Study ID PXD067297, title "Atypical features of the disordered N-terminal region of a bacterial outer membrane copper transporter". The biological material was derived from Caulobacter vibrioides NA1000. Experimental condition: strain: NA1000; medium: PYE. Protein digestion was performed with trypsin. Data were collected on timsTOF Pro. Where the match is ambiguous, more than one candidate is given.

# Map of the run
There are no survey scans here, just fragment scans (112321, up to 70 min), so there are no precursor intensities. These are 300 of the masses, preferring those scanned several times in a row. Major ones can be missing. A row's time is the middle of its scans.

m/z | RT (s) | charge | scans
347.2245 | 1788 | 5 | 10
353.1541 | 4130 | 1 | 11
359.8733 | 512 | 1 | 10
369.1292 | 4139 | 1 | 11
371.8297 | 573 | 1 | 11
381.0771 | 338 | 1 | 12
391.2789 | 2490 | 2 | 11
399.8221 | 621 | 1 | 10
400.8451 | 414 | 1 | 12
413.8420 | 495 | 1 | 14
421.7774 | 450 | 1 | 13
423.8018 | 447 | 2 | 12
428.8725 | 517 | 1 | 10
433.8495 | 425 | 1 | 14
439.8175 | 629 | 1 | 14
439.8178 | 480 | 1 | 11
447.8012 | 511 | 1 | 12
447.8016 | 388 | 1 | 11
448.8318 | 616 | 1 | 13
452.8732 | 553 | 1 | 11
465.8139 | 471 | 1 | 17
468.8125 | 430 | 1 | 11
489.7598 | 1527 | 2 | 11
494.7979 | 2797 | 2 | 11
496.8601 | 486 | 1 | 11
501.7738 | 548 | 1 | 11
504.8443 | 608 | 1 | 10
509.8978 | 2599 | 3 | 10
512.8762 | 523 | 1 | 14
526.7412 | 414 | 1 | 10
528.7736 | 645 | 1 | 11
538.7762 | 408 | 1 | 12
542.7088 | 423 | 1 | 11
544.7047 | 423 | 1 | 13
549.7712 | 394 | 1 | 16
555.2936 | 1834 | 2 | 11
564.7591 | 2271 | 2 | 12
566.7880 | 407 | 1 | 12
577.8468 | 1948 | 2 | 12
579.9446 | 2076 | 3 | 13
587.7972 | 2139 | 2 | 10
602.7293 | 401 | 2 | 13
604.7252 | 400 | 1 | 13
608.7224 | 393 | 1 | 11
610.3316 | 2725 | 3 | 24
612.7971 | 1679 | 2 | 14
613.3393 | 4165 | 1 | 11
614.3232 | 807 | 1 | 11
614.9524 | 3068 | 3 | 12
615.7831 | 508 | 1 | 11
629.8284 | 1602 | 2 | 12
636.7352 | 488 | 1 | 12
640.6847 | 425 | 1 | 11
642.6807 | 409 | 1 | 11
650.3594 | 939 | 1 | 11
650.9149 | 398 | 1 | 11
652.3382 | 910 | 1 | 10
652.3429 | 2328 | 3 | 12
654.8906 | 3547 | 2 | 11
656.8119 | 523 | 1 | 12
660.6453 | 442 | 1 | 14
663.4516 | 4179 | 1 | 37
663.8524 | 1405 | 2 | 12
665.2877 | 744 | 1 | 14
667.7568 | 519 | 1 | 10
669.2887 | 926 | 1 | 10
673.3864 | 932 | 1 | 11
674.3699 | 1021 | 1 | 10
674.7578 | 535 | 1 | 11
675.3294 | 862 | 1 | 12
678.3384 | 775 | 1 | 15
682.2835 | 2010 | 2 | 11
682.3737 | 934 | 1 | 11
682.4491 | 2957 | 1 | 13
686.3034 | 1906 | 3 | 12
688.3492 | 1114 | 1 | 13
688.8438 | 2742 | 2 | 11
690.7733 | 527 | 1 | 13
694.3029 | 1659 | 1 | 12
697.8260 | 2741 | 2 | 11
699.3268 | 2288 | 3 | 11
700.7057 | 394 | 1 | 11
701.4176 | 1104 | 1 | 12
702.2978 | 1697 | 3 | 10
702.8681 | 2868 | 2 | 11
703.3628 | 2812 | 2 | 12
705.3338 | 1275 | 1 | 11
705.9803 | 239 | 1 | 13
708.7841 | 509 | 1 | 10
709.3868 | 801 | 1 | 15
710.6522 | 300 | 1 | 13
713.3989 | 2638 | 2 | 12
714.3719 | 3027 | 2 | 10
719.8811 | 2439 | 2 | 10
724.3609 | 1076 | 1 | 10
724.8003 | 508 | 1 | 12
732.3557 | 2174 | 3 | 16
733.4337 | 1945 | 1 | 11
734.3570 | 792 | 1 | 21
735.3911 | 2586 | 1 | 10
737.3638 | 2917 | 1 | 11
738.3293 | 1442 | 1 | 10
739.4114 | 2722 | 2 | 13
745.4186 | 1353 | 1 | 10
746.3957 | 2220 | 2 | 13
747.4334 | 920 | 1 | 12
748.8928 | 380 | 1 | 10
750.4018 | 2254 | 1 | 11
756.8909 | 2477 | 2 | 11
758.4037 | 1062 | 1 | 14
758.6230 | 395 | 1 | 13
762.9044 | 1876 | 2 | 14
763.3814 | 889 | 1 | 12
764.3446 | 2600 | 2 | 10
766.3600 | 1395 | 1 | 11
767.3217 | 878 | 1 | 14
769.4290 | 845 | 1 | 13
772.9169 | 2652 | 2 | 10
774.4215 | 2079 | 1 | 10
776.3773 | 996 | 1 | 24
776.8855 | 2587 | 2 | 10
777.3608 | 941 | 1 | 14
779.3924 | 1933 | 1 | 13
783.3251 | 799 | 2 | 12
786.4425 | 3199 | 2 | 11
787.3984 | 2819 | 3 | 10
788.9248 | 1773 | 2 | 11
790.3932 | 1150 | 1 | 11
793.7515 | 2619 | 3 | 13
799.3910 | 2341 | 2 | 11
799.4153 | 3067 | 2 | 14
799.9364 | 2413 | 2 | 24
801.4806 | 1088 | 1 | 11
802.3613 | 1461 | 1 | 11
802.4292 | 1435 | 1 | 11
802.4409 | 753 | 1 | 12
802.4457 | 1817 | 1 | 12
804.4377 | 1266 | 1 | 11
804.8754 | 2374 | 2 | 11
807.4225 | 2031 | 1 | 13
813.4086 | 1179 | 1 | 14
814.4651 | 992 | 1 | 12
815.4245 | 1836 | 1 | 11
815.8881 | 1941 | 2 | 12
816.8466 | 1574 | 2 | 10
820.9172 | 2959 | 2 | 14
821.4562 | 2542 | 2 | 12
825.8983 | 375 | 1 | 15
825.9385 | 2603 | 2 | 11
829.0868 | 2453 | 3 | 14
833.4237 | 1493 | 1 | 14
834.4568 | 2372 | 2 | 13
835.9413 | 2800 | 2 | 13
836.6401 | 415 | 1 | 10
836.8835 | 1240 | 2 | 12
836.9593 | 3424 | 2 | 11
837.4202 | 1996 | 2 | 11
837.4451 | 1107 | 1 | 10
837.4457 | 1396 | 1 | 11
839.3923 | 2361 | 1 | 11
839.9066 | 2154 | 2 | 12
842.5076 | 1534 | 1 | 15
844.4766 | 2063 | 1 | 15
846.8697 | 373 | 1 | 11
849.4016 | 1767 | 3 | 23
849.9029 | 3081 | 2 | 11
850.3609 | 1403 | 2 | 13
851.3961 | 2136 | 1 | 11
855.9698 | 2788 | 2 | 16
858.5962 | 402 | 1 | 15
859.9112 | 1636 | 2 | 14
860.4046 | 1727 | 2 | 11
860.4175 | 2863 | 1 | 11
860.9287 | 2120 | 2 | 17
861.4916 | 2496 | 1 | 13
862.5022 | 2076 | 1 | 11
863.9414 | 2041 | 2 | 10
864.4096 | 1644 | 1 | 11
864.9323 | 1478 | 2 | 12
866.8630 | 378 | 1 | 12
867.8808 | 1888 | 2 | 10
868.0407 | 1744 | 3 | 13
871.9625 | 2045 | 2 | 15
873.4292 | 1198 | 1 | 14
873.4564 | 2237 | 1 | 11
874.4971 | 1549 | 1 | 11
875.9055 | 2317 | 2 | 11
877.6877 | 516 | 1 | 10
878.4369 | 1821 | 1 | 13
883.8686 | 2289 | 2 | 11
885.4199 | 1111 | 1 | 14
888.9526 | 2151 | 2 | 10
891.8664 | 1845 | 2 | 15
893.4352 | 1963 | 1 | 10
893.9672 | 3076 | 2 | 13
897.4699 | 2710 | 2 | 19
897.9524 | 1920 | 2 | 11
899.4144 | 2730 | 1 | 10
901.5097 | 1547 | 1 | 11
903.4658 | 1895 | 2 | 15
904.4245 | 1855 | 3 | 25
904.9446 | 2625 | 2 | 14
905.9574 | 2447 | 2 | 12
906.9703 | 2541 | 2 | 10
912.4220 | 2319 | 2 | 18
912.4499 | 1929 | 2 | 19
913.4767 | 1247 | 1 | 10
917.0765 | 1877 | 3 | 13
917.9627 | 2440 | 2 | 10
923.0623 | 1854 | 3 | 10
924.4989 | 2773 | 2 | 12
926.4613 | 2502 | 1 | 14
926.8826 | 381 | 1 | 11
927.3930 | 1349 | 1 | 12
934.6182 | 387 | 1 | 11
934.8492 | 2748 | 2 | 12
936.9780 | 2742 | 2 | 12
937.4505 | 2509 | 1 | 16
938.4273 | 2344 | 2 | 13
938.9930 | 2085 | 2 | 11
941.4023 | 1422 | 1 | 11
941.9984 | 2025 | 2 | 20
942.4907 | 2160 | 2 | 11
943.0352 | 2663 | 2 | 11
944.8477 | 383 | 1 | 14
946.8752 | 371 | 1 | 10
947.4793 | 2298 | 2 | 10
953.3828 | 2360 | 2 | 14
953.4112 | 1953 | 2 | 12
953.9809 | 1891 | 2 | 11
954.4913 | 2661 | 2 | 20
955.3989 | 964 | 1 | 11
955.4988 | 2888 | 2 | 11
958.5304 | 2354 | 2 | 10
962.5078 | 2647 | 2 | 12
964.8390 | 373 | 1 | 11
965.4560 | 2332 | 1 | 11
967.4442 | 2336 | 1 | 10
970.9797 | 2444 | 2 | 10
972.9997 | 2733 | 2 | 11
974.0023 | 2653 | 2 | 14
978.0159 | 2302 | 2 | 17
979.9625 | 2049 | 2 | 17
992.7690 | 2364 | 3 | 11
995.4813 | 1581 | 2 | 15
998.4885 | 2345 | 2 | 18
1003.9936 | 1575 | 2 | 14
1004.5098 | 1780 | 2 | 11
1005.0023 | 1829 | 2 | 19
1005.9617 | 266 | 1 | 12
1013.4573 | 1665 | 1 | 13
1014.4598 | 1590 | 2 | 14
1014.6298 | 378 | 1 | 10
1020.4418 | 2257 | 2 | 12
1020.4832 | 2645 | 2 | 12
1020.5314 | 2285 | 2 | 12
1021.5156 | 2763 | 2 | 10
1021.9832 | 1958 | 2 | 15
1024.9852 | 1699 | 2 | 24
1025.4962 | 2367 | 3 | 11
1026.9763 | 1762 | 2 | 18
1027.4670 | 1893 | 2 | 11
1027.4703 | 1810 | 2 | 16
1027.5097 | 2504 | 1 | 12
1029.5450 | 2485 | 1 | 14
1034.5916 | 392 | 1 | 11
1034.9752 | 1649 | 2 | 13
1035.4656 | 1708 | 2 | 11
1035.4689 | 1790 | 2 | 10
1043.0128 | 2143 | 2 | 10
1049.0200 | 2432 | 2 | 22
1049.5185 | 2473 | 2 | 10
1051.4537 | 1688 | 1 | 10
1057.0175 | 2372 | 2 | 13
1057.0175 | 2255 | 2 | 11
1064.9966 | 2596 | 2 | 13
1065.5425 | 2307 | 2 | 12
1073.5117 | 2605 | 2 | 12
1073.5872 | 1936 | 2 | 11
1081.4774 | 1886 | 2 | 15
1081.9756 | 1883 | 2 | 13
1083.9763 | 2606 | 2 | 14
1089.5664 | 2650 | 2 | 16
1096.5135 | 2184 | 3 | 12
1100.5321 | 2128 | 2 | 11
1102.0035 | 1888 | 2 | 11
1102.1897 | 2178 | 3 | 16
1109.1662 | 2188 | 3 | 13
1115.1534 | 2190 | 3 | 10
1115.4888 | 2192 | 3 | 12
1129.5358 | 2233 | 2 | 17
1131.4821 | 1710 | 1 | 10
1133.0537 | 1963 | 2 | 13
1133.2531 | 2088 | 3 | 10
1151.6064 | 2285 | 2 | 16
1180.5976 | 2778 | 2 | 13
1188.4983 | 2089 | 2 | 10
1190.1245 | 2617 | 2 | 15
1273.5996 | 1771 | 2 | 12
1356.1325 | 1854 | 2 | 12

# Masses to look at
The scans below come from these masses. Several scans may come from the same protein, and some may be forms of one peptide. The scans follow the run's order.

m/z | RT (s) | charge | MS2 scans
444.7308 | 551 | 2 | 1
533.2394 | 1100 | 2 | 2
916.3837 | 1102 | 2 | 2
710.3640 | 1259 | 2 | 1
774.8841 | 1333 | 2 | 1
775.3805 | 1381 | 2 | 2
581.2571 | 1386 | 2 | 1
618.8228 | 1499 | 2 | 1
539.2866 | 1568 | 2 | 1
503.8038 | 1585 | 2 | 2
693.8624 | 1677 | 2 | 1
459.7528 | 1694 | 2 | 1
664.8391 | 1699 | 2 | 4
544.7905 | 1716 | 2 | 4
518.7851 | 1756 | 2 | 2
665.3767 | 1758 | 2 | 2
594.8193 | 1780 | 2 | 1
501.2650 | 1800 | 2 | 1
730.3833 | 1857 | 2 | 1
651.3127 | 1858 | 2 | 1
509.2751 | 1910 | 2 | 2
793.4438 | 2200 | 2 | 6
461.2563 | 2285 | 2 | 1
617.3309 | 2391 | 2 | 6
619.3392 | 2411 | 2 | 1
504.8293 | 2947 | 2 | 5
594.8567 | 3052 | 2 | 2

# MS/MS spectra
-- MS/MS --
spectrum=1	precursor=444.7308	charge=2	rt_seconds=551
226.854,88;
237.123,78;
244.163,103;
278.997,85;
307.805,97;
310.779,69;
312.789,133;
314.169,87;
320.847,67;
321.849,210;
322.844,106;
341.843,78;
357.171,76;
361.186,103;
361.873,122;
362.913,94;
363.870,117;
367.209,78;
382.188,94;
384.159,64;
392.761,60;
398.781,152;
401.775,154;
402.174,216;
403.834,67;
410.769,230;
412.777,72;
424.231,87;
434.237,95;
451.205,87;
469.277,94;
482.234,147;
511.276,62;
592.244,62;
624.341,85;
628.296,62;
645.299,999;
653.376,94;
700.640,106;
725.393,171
Peptide: YTHKDPK (very likely, 85%)
Peak assignments: a2 (237.123), y2 (244.163), b3-H2O (384.159), b3 (402.174), y4-H2O (469.277), internal THKD (482.234), y5 (624.341), b5 (645.299), y6 (725.393)

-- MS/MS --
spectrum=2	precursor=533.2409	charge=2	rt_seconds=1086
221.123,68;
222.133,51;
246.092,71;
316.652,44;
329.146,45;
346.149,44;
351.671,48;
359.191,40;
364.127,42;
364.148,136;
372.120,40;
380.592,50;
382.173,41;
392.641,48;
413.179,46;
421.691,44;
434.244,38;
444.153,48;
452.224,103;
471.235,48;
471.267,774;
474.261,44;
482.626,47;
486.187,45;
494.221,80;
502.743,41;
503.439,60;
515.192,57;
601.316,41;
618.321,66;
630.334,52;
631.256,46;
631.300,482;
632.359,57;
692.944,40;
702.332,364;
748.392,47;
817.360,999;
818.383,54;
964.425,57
Peptide: TFDAC[Carbamidomethyl]PAQR (near certain, 99%)
Peak assignments: y6++ (351.671), b3 (364.148), internal DAC[Carbamidomethyl]P (444.153), y4 (471.267), y5 (631.300), y6 (702.332), y7 (817.360), y8 (964.425)

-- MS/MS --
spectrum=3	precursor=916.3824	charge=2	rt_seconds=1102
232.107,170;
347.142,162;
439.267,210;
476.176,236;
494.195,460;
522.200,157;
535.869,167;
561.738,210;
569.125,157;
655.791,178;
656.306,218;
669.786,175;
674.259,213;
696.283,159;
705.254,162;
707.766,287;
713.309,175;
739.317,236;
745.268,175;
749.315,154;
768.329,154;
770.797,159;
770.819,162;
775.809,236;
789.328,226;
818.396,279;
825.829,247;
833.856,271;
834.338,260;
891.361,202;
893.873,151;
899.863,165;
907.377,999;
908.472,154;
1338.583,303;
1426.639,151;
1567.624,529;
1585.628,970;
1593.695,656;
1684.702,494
Peptide: KINQSSC[Carbamidomethyl]NQDYSC[Carbamidomethyl]VE (toss-up, 40%)
Peak assignments: y4-H2O (476.176), y4 (494.195), b11++ (669.786), b12++ (713.309), b7 (818.396), b14-H2O++ (833.856), b14-NH3++ (834.338), prec-H2O++ (907.377), b11 (1338.583), b13-H2O (1567.624), b13 (1585.628), b14 (1684.702)

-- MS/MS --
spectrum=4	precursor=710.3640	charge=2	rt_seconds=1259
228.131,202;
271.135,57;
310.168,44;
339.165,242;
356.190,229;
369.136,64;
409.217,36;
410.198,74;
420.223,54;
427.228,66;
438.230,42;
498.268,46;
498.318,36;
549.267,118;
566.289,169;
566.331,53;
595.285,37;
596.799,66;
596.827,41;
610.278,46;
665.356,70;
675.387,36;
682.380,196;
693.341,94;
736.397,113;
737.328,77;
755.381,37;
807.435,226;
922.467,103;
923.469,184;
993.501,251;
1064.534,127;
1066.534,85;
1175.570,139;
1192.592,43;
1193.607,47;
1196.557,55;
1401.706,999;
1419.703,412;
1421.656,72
Peptide: QVQAADAAVQQYK (near certain, 99%)
Peak assignments: b2 (228.131), b3-NH3 (339.165), b3 (356.190), b4-H2O (409.217), b4-NH3 (410.198), y3-H2O (420.223), b4 (427.228), y3 (438.230), b5 (498.268), y4-NH3 (549.267), y4 (566.289), b6-H2O (595.285), y11++ (596.799), y5 (665.356), y6 (736.397), b8 (755.381), y7 (807.435), y8 (922.467), y9 (993.501), y10 (1064.534), y11-NH3 (1175.570), y11 (1192.592)

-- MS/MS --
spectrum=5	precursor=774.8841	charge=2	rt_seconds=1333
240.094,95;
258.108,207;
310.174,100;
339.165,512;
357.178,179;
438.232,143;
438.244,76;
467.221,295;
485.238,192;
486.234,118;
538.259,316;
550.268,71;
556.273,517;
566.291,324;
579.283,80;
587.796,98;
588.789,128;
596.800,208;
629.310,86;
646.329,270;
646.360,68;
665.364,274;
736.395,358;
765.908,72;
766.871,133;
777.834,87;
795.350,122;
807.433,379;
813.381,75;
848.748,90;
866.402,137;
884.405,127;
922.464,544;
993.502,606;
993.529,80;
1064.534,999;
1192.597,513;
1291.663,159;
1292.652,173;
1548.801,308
Relative to scan 4, the neutral mass is about 129.04 Da heavier. The peaks in common include that scan's y5, y6, y7, y8, y9, y10, y11 and y11++. Shifted by that mass: scan 4's b2 to 357.178 (b3 here), b3 to 485.238 (b4 here), b4 to 556.273 (b5 here), b8 to 884.405 (b9 here).
Peptide: EQVQAADAAVQQYK (near certain, 99%)
Peak assignments: b2-H2O (240.094), b2 (258.108), y2 (310.174), b3-H2O (339.165), b3 (357.178), y3 (438.232), b4-H2O (467.221), b4 (485.238), b5-H2O (538.259), b5 (556.273), y4 (566.291), y11-H2O++ (587.796), y11++ (596.800), y12++ (646.329), y5 (665.364), y6 (736.395), b8-H2O (795.350), y7 (807.433), b8 (813.381), b9-H2O (866.402), b9 (884.405), y8 (922.464), y9 (993.502), y10 (1064.534), y11 (1192.597), y12 (1291.663)

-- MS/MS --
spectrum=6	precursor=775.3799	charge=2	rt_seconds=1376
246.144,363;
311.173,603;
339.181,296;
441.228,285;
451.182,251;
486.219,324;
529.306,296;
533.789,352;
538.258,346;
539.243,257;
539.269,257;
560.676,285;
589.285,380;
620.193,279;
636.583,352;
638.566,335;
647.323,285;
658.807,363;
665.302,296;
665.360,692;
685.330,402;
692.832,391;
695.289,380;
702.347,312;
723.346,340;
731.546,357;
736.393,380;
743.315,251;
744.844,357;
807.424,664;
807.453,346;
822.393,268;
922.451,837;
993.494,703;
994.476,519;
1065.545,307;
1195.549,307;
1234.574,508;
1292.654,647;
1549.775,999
Relative to scan 5, the neutral mass is about 0.99 Da heavier. The peaks in common include scan 5's y5, y6, y7, y8 and y9. Moved by the same mass: scan 5's b4 to 486.219, y12 to 1292.654.
Peptide: EQVQ[Deamidated]AADAAVQQYK (toss-up, 55%); else EQ[Deamidated]VQAADAAVQQYK (long shot, 35%)
The site of the modification is ambiguous.
Peak assignments (first sequence): b4 (486.219), b5-H2O (539.243), y5 (665.360), y13-NH3++ (702.347), y6 (736.393), b7 (743.315), y7 (807.424), y8 (922.451), y9 (993.494), y12 (1292.654)

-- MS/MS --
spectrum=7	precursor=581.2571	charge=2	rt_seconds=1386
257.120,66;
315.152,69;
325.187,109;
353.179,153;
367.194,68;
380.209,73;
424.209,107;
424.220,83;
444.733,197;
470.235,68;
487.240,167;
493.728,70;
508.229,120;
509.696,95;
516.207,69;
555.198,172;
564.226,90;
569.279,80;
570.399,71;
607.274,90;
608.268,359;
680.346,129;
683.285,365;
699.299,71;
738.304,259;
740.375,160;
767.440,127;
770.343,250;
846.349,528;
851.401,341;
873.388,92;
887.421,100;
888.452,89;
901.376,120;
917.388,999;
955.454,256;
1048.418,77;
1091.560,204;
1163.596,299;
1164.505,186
Peptide: LMAYKDEYE (near certain, 99%)
Peak assignments: y8-NH3++ (516.207), y4 (555.198), y5 (683.285), y6 (846.349), b7 (851.401), y7 (917.388), y8 (1048.418)

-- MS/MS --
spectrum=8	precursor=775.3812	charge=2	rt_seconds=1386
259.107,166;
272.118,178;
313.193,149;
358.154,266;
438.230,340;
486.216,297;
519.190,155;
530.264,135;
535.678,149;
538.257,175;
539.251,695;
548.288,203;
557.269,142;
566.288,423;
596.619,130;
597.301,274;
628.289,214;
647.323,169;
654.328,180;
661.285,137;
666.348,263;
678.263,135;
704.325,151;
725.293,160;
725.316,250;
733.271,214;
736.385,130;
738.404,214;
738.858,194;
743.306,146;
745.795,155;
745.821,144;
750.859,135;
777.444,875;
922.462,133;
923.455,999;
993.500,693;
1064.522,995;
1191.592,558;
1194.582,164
Against scan 5, this peptide measures about 0.99 Da heavier. Shared peaks include that scan's y3, y4, y6, y8, y9 and y10.
Peptide: EQ[Deamidated]VQAADAAVQQYK (very likely, 95%)
Peak assignments: b3 (358.154), y3 (438.230), b4 (486.216), b5-H2O (539.251), y4 (566.288), b6 (628.289), b7-H2O (725.316), y6 (736.385), b7 (743.306), y8 (922.462), y9 (993.500), y10 (1064.522)

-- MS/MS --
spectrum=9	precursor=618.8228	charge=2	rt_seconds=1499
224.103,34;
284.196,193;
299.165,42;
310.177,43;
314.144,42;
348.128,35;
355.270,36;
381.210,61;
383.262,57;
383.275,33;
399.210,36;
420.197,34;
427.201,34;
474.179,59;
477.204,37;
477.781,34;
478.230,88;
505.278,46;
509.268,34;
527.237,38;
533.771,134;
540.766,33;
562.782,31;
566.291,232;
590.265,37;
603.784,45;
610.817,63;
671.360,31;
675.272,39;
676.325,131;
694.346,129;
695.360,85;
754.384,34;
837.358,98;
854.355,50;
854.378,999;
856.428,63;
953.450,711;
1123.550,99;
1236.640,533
Peptide: LGIVC[Carbamidomethyl]QGQAYK (near certain, 99%)
Peak assignments: b3 (284.196), y2 (310.177), internal QGQ (314.144), a4 (355.270), y3 (381.210), b4 (383.262), y4 (509.268), y9++ (533.771), y5 (566.291), b6 (671.360), y6 (694.346), y7-NH3 (837.358), y7 (854.378), b8 (856.428), y8 (953.450), y10 (1123.550), prec (1236.640)

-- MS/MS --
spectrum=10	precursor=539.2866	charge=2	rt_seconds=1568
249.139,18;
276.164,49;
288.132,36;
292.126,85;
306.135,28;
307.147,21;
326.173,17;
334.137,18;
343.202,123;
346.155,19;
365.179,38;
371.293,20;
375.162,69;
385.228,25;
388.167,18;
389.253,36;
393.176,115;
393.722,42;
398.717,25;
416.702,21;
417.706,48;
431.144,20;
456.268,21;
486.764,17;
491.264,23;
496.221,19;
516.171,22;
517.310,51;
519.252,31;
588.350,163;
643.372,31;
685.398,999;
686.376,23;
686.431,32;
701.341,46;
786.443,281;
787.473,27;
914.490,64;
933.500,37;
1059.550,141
Peptide: SGFTPAQITR (near certain, 99%)
Peak assignments: y2 (276.164), b3 (292.126), y6++ (343.202), a4 (365.179), b4-H2O (375.162), y3 (389.253), b4 (393.176), y7++ (393.722), y9-H2O++ (486.764), y4 (517.310), y5 (588.350), y6 (685.398), y7 (786.443), y8 (933.500)

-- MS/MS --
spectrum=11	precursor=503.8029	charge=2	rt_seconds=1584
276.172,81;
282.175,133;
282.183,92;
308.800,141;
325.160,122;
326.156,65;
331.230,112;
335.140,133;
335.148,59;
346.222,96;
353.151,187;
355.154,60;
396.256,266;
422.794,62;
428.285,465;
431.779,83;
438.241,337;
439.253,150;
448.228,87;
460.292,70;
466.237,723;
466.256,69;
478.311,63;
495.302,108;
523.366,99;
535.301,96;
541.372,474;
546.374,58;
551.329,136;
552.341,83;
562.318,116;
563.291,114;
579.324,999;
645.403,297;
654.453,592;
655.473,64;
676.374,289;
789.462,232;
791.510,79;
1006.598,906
Peptide: SGAHILPLAK (near certain, 99%)
Peak assignments: a4 (325.160), y3 (331.230), b4-H2O (335.148), b4 (353.151), y7++ (396.256), y4 (428.285), y8++ (431.779), a5 (438.241), b5-H2O (448.228), y9++ (460.292), b5 (466.237), prec-NH3++ (495.302), y5 (541.372), a6 (551.329), b6 (579.324), y6 (654.453), b7 (676.374), b8 (789.462), y7 (791.510), prec (1006.598)

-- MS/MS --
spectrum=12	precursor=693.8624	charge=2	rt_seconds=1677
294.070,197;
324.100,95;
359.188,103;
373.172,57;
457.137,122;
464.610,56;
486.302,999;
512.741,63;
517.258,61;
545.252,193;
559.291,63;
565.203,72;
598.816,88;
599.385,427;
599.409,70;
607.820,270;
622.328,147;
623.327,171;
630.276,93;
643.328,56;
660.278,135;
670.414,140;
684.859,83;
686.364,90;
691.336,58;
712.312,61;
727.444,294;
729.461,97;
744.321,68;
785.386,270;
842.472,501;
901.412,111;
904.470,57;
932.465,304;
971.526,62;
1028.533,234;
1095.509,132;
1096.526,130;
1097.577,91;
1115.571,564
Peptide: TAVSGEDGALPLTR (near certain, 99%)
Peak assignments: b4 (359.188), internal VSGE (373.172), y4 (486.302), a6 (517.258), b6 (545.252), y12-H2O++ (598.816), y5 (599.385), y12++ (607.820), y13++ (643.328), b7 (660.278), y6 (670.414), prec-H2O++ (684.859), y7 (727.444), y8 (842.472), b10 (901.412), y9 (971.526), y10 (1028.533), y11-H2O (1097.577), y11 (1115.571)

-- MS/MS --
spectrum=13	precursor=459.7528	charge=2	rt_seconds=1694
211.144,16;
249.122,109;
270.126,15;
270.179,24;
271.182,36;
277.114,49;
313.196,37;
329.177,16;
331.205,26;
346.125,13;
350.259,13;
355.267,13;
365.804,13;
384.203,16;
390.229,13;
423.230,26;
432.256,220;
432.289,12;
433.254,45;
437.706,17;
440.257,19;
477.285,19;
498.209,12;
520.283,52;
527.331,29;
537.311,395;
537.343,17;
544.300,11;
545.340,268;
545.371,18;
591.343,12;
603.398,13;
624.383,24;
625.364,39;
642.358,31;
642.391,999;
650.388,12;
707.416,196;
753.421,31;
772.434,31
Peptide: FEPLTGVR (near certain, 99%)
Peak assignments: internal PL (211.144), a2 (249.122), b2 (277.114), y3-H2O (313.196), y3 (331.205), y4 (432.256), y5-H2O (527.331), y5 (545.340), y6-H2O (624.383), y6-NH3 (625.364), y6 (642.391), y7-H2O (753.421)

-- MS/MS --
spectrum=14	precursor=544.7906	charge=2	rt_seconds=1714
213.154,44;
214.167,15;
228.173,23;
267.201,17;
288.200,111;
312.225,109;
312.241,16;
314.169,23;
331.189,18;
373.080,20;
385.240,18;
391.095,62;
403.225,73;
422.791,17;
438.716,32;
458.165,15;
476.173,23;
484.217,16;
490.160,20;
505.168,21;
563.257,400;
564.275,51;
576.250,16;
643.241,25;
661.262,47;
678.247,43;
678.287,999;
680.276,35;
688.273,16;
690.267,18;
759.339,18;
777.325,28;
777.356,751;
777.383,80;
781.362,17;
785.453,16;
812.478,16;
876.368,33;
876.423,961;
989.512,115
Peptide: VIVVDC[Carbamidomethyl]DLR (near certain, 99%)
Peak assignments: y2 (288.200), b3 (312.225), internal VVD (314.169), y3 (403.225), y7++ (438.716), internal VDC[Carbamidomethyl]D (490.160), y4 (563.257), y5-NH3 (661.262), y5 (678.287), y6-H2O (759.339), y6 (777.356), y7 (876.423), y8 (989.512)

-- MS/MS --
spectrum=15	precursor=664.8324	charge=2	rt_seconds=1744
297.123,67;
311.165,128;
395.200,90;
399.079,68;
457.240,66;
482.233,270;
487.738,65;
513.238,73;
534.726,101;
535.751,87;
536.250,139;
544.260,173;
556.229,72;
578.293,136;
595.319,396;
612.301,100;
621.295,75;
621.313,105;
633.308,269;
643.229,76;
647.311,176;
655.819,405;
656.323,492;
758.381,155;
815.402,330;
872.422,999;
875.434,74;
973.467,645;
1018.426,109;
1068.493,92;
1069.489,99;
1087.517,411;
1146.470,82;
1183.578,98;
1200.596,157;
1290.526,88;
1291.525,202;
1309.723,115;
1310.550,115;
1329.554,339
Peptide: AGLNTGGYLSGYR (near certain, 99%)
Peak assignments: y3 (395.200), b5 (457.240), y4 (482.233), y10-NH3++ (535.751), y10++ (544.260), y5-NH3 (578.293), y5 (595.319), prec-H2O++ (655.819), prec-NH3++ (656.323), y6 (758.381), y7 (815.402), y8 (872.422), y9 (973.467), y10 (1087.517), y11-NH3 (1183.578), y11 (1200.596)

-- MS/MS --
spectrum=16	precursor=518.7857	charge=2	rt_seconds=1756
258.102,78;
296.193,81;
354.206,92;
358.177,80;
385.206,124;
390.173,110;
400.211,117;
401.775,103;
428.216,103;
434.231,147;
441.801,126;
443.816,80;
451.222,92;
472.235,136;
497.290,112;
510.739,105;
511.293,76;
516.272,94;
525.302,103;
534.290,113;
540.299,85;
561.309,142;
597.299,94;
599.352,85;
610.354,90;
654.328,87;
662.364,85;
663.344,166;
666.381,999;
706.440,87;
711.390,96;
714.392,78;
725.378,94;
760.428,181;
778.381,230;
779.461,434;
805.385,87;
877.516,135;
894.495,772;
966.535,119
Peptide: AADLGVSIYK (likely, 80%)
Peak assignments: internal DLGV (385.206), b5 (428.216), y6 (666.381), y7 (779.461), y8 (894.495)

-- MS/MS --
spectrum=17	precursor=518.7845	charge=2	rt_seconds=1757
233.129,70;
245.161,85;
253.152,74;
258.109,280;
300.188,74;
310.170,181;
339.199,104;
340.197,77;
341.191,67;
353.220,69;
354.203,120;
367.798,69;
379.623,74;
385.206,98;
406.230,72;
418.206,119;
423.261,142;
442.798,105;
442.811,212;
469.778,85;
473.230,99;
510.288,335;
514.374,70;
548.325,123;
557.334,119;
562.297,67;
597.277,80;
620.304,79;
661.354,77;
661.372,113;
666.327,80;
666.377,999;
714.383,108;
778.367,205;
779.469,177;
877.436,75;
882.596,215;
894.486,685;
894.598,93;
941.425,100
Peptide: AADLGVSIYK (near certain, 99%)
Peak assignments: b3 (258.109), internal DLGV (385.206), y3-NH3 (406.230), y3 (423.261), y4 (510.288), y6 (666.377), y7 (779.469), y8 (894.486)

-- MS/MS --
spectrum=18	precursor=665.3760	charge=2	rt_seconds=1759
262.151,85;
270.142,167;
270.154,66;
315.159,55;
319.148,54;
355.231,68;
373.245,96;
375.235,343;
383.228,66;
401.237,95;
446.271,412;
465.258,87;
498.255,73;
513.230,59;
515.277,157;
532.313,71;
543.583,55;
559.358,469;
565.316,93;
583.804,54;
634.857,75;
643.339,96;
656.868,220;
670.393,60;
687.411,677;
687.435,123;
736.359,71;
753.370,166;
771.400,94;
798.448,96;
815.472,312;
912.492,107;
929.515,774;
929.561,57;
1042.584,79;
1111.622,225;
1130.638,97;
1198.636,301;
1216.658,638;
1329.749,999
Peptide: ISSLNQQLALSR (near certain, 99%)
Peak assignments: y2 (262.151), b3-H2O (270.142), a4 (373.245), y3 (375.235), b4-H2O (383.228), b4 (401.237), y4 (446.271), y8++ (465.258), b5-NH3 (498.255), b5 (515.277), y5 (559.358), y10++ (565.316), b6 (643.339), prec-NH3++ (656.868), y6-NH3 (670.393), y6 (687.411), b7 (771.400), y7-NH3 (798.448), y7 (815.472), y8-NH3 (912.492), y8 (929.515), y9 (1042.584), y10-H2O (1111.622), y11-H2O (1198.636), y11 (1216.658), prec (1329.749)

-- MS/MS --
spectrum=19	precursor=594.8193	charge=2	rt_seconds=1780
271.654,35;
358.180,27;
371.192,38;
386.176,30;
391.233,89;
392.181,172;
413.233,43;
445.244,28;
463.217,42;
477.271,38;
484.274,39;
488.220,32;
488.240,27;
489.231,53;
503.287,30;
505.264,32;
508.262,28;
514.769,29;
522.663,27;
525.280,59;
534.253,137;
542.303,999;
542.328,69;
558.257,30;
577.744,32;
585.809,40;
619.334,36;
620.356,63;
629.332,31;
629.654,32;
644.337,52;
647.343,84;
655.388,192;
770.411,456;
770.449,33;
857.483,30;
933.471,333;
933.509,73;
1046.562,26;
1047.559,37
Peptide: AALYDLPAQAR (near certain, 99%)
Peak assignments: y5++ (271.654), internal LYD (392.181), y4 (445.244), internal ALYD (463.217), internal YDLP (489.231), internal LYDL (505.264), y9-H2O++ (514.769), y5-NH3 (525.280), b5 (534.253), y5 (542.303), prec-H2O++ (585.809), b6-H2O (629.332), b6 (647.343), y6 (655.388), y7 (770.411), y8 (933.471), y9 (1046.562)

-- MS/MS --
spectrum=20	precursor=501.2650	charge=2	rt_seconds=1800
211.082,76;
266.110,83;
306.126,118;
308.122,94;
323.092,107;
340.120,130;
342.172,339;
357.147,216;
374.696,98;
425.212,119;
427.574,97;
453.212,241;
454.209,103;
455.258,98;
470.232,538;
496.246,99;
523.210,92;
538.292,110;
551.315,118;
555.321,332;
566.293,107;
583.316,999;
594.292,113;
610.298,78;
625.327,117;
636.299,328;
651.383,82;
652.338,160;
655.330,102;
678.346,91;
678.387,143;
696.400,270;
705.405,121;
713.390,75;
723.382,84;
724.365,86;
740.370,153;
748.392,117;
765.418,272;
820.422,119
Peptide: IQNNLLSAE (long shot, 30%)
Peak assignments: y3 (306.126), b4-NH3 (453.212), internal NNLL (455.258), b4 (470.232), a5 (555.321), b5-NH3 (566.293), b5 (583.316), b6-H2O (678.387), b6 (696.400), b7-H2O (765.418)

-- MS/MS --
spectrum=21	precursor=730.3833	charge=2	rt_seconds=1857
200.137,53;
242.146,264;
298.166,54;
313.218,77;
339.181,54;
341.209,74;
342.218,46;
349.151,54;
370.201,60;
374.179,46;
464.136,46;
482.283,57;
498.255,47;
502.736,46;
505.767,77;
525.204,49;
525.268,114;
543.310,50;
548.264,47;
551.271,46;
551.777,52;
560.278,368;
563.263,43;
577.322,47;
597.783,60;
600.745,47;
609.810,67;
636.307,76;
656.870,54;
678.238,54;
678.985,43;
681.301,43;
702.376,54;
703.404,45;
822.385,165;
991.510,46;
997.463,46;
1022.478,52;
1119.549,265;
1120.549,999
Peptide: LGAVPSLGTTVDDSK (very likely, 85%)
Peak assignments: b3 (242.146), y7-H2O++ (374.179), y11-H2O++ (551.271), y11-H2O++ 13C (551.777), y11++ (560.278), y5 (563.263), y12++ (609.810), y8 (822.385), y11 (1119.549)

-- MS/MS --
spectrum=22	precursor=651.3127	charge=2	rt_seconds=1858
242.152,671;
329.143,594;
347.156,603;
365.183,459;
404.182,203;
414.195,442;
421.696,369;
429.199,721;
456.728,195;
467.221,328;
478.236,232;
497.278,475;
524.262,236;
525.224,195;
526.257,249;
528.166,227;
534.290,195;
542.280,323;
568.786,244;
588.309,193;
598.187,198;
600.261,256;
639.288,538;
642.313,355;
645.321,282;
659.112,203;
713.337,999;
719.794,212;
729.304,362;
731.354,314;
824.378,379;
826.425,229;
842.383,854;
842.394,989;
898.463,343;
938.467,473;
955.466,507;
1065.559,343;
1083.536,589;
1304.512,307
Peptide: ELADIDGQIQAE (near certain, 99%)
Peak assignments: y3-H2O (329.143), y3 (347.156), b4 (429.199), b5-H2O (524.262), b5 (542.280), y5 (588.309), b6-H2O (639.288), prec-H2O++ (642.313), y6 (645.321), b8-H2O (824.378), b8 (842.394), b9 (955.466), b10 (1083.536)

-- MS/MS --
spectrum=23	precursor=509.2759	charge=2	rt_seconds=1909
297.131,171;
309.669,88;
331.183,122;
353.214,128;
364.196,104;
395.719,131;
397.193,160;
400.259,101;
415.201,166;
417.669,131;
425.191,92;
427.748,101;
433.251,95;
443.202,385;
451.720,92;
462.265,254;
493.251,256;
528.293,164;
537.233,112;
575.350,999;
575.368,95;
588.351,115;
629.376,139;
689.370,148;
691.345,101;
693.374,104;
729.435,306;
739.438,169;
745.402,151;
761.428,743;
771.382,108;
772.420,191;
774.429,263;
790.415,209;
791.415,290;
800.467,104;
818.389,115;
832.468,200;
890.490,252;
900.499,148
Peptide: GAGAWLSTVR (very likely, 90%)
Peak assignments: b5-H2O (425.191), b5 (443.202), y4 (462.265), y5 (575.350), y6 (761.428), y7 (832.468)

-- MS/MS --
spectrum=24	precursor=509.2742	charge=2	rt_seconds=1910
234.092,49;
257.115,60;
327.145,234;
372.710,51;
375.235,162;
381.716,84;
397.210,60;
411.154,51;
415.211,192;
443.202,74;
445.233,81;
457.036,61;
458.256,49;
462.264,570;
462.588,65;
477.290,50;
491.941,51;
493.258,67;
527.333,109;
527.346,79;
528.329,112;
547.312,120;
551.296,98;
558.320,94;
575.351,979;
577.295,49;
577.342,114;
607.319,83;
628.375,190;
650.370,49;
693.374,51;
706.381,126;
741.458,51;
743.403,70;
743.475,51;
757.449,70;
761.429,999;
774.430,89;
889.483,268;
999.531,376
The same precursor as scan 23 and at about the same time. The peaks in common include scan 23's b5, y4, y5 and y6.
Peptide: GAGAWLSTVR (near certain, 99%)
Peak assignments: y6-NH3++ (372.710), y3 (375.235), a5 (415.211), b5 (443.202), y4-NH3 (445.233), y4 (462.264), y5-NH3 (558.320), y5 (575.351), y6 (761.429), y8 (889.483)

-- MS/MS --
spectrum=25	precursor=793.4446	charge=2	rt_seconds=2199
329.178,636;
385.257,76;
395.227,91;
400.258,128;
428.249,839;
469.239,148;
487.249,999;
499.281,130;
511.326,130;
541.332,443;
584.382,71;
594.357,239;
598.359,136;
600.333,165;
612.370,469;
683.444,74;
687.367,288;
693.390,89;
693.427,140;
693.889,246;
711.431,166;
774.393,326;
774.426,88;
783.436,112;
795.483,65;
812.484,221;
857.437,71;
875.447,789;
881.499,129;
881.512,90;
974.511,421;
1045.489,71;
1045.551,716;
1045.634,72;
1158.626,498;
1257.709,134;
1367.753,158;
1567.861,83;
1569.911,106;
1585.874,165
Peptide: TVQVIAVTSSLPGEGK (near certain, 99%)
Peak assignments: b3 (329.178), b4 (428.249), y5-H2O (469.239), y5 (487.249), b5 (541.332), b6-H2O (594.357), y6 (600.333), b6 (612.370), a7 (683.444), y7 (687.367), y14++ (693.390), b7-H2O (693.427), b7 (711.431), y8 (774.393), b8 (812.484), y9-H2O (857.437), y9 (875.447), b9-H2O (881.512), y10 (974.511), y11 (1045.551), y12 (1158.626), y13 (1257.709), y14-H2O (1367.753), prec (1585.874)

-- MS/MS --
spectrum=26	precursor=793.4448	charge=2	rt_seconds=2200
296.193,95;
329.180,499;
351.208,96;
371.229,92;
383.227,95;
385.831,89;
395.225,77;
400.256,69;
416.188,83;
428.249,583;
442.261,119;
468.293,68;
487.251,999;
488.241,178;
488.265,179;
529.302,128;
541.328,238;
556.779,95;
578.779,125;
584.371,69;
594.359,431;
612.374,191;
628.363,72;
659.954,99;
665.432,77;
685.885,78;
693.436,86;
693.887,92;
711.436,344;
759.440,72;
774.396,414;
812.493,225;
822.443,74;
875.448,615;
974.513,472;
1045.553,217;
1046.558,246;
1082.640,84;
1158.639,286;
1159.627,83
Same precursor as scan 25 and at about the same time. The peaks in common include that scan's b7, b8, y5, y8, y9, y10, y11 and y12.
Peptide: TVQVIAVTSSLPGEGK (very likely, 90%)
Peak assignments: b3 (329.180), a4 (400.256), b4 (428.249), y5 (487.251), b5 (541.328), b6-H2O (594.359), b6 (612.374), b7-H2O (693.436), b7 (711.436), y8 (774.396), b8 (812.493), y9 (875.448), y10 (974.513), y11 (1045.553), y11 13C (1046.558), y12 (1158.639)

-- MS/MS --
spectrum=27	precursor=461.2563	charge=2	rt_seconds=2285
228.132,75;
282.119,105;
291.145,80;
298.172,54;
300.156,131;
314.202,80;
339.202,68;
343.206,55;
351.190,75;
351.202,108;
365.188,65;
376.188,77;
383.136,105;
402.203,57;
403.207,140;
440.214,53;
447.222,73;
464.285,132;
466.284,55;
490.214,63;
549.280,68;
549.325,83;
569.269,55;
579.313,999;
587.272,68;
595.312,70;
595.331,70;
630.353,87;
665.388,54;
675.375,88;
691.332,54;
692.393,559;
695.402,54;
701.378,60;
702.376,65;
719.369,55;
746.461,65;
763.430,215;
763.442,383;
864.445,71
Peptide: GTALDIFGK (near certain, 99%)
Peak assignments: internal ALD (300.156), y3 (351.202), internal DIF (376.188), b5-H2O (440.214), y4 (464.285), y5 (579.313), y6-NH3 (675.375), y6 (692.393), y7 (763.430)

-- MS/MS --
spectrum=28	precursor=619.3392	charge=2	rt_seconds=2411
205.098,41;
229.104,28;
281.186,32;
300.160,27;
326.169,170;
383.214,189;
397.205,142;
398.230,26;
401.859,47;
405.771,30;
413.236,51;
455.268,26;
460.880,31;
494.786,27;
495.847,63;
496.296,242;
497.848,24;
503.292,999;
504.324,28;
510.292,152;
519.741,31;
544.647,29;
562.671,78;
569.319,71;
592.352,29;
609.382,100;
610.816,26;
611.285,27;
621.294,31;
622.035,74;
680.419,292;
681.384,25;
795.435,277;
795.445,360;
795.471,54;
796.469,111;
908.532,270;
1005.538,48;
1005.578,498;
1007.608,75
Peptide: TMPLDALIAHR (near certain, 99%)
Peak assignments: a2 (205.098), internal PLD (326.169), y3 (383.214), internal PLDA (397.205), y7++ (398.230), internal LDAL (413.236), y9-NH3++ (494.786), y4 (496.296), y9++ (503.292), internal PLDAL (510.292), y5-NH3 (592.352), y5 (609.382), prec-NH3++ (610.816), b6-H2O (611.285), y6 (680.419), y7 (795.445), y8 (908.532), y9 (1005.578)

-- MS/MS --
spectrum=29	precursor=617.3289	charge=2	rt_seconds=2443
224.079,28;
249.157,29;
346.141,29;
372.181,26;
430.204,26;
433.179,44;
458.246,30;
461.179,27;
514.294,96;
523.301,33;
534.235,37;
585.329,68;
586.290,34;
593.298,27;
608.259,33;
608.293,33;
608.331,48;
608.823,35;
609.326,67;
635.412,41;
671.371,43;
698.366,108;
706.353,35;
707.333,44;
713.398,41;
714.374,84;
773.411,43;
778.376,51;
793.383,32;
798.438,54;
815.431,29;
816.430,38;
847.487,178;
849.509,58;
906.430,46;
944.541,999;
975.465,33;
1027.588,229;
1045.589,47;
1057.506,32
Peptide: GMTPPDYLLVK (likely, 75%)
Peak assignments: y9-H2O++ (514.294), y9++ (523.301), prec-H2O++ (608.331), prec-NH3++ (608.823), y5 (635.412), y7 (847.487), y8 (944.541), y9-H2O (1027.588), y9 (1045.589)

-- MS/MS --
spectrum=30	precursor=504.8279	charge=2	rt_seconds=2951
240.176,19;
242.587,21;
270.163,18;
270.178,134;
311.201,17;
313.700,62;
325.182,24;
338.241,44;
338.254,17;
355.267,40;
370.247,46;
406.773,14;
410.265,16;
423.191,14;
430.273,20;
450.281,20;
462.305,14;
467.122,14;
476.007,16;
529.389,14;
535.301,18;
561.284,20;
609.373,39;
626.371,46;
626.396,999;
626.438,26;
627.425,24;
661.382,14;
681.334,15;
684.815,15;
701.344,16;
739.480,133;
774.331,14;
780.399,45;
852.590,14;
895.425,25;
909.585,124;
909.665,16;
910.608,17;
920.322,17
Peptide: VGLLPGALLR (toss-up, 60%)
Peak assignments: b3 (270.178), y6++ (313.700), y7++ (370.247), b5-H2O (462.305), y6-NH3 (609.373), y6 (626.396), y7 (739.480), y9 (909.585)

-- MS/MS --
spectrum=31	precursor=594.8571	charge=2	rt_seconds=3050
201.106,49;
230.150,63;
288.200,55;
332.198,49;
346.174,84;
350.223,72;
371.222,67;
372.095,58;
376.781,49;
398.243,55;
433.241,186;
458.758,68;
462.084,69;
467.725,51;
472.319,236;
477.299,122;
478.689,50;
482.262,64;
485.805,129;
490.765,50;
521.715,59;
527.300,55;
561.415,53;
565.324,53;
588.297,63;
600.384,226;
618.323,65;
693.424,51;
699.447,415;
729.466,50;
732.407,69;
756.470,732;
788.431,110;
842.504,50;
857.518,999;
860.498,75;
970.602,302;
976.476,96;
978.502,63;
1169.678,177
Peptide: AFITGVQALLR (near certain, 99%)
Peak assignments: b2-H2O (201.106), y2 (288.200), b3 (332.198), y6++ (350.223), b4 (433.241), y4 (472.319), y9-NH3++ (477.299), y9++ (485.805), y5 (600.384), y6 (699.447), y7 (756.470), b8 (788.431), y8 (857.518), y9 (970.602)

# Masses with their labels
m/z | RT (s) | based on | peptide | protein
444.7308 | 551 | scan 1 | YTHKDPK | non-specific protein-tyrosine kinase (A0A0H3C4L4)
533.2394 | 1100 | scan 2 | TFDAC[Carbamidomethyl]PAQR | vor
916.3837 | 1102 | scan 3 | KINQSSC[Carbamidomethyl]NQDYSC[Carbamidomethyl]VE (only a guess) | vor, if the peptide is right
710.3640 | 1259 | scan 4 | QVQAADAAVQQYK | non-specific protein-tyrosine kinase (A0A0H3C4L4)
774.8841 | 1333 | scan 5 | EQVQAADAAVQQYK | non-specific protein-tyrosine kinase (A0A0H3C4L4)
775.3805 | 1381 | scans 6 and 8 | EQ[Deamidated]VQAADAAVQQYK | non-specific protein-tyrosine kinase (A0A0H3C4L4)
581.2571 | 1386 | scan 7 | LMAYKDEYE | vor
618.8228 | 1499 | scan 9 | LGIVC[Carbamidomethyl]QGQAYK | vor
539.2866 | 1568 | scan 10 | SGFTPAQITR | vor
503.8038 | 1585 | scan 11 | SGAHILPLAK | non-specific protein-tyrosine kinase (A0A0H3C4L4)
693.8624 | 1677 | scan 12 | TAVSGEDGALPLTR | vor
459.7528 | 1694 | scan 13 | FEPLTGVR | vor
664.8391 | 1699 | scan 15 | AGLNTGGYLSGYR | vor
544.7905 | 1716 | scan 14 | VIVVDC[Carbamidomethyl]DLR | non-specific protein-tyrosine kinase (A0A0H3C4L4)
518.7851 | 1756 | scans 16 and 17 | AADLGVSIYK | vor
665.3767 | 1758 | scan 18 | ISSLNQQLALSR | non-specific protein-tyrosine kinase (A0A0H3C4L4)
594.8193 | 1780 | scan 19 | AALYDLPAQAR | vor
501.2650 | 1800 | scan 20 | IQNNLLSAE (only a guess) | non-specific protein-tyrosine kinase (A0A0H3C4L4), if the peptide is right
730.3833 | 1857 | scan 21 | LGAVPSLGTTVDDSK | non-specific protein-tyrosine kinase (A0A0H3C4L4)
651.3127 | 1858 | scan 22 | ELADIDGQIQAE | non-specific protein-tyrosine kinase (A0A0H3C4L4)
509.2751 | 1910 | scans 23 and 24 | GAGAWLSTVR | non-specific protein-tyrosine kinase (A0A0H3C4L4)
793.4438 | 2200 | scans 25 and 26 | TVQVIAVTSSLPGEGK | non-specific protein-tyrosine kinase (A0A0H3C4L4)
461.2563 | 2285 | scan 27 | GTALDIFGK | vor
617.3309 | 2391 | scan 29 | GMTPPDYLLVK (uncertain) | non-specific protein-tyrosine kinase (A0A0H3C4L4), if the peptide is right
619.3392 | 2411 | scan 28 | TMPLDALIAHR | vor
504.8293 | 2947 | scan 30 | VGLLPGALLR (uncertain) | purQ, if the peptide is right
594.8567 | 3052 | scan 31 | AFITGVQALLR | vor

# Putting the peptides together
- Scans 1, 4, 5, 6, 8, 11, 14, 18, 21, 22, 23, 24, 25 and 26: 10 peptides of non-specific protein-tyrosine kinase (CCNA_00163, A0A0H3C4L4). These scans cover residues 128-137, 181-187, 228-241, 259-270, 339-350, 489-503, 541-556, 574-582 and 617-626 of its 739 residues. Scans 20 and 29 may belong here too.
- Scans 2, 7, 9, 10, 12, 13, 15, 17, 19, 27, 28 and 31: 12 peptides of 2-oxoacid ferredoxin oxidoreductase Vor (vor, A0A0H3CCR2). These scans cover residues 19-29, 41-53, 282-292, 308-317, 355-365, 542-551, 713-720, 850-858, 934-944, 972-985, 994-1002 and 1068-1076 of its 1146 residues. Scans 3 and 16 may belong here too.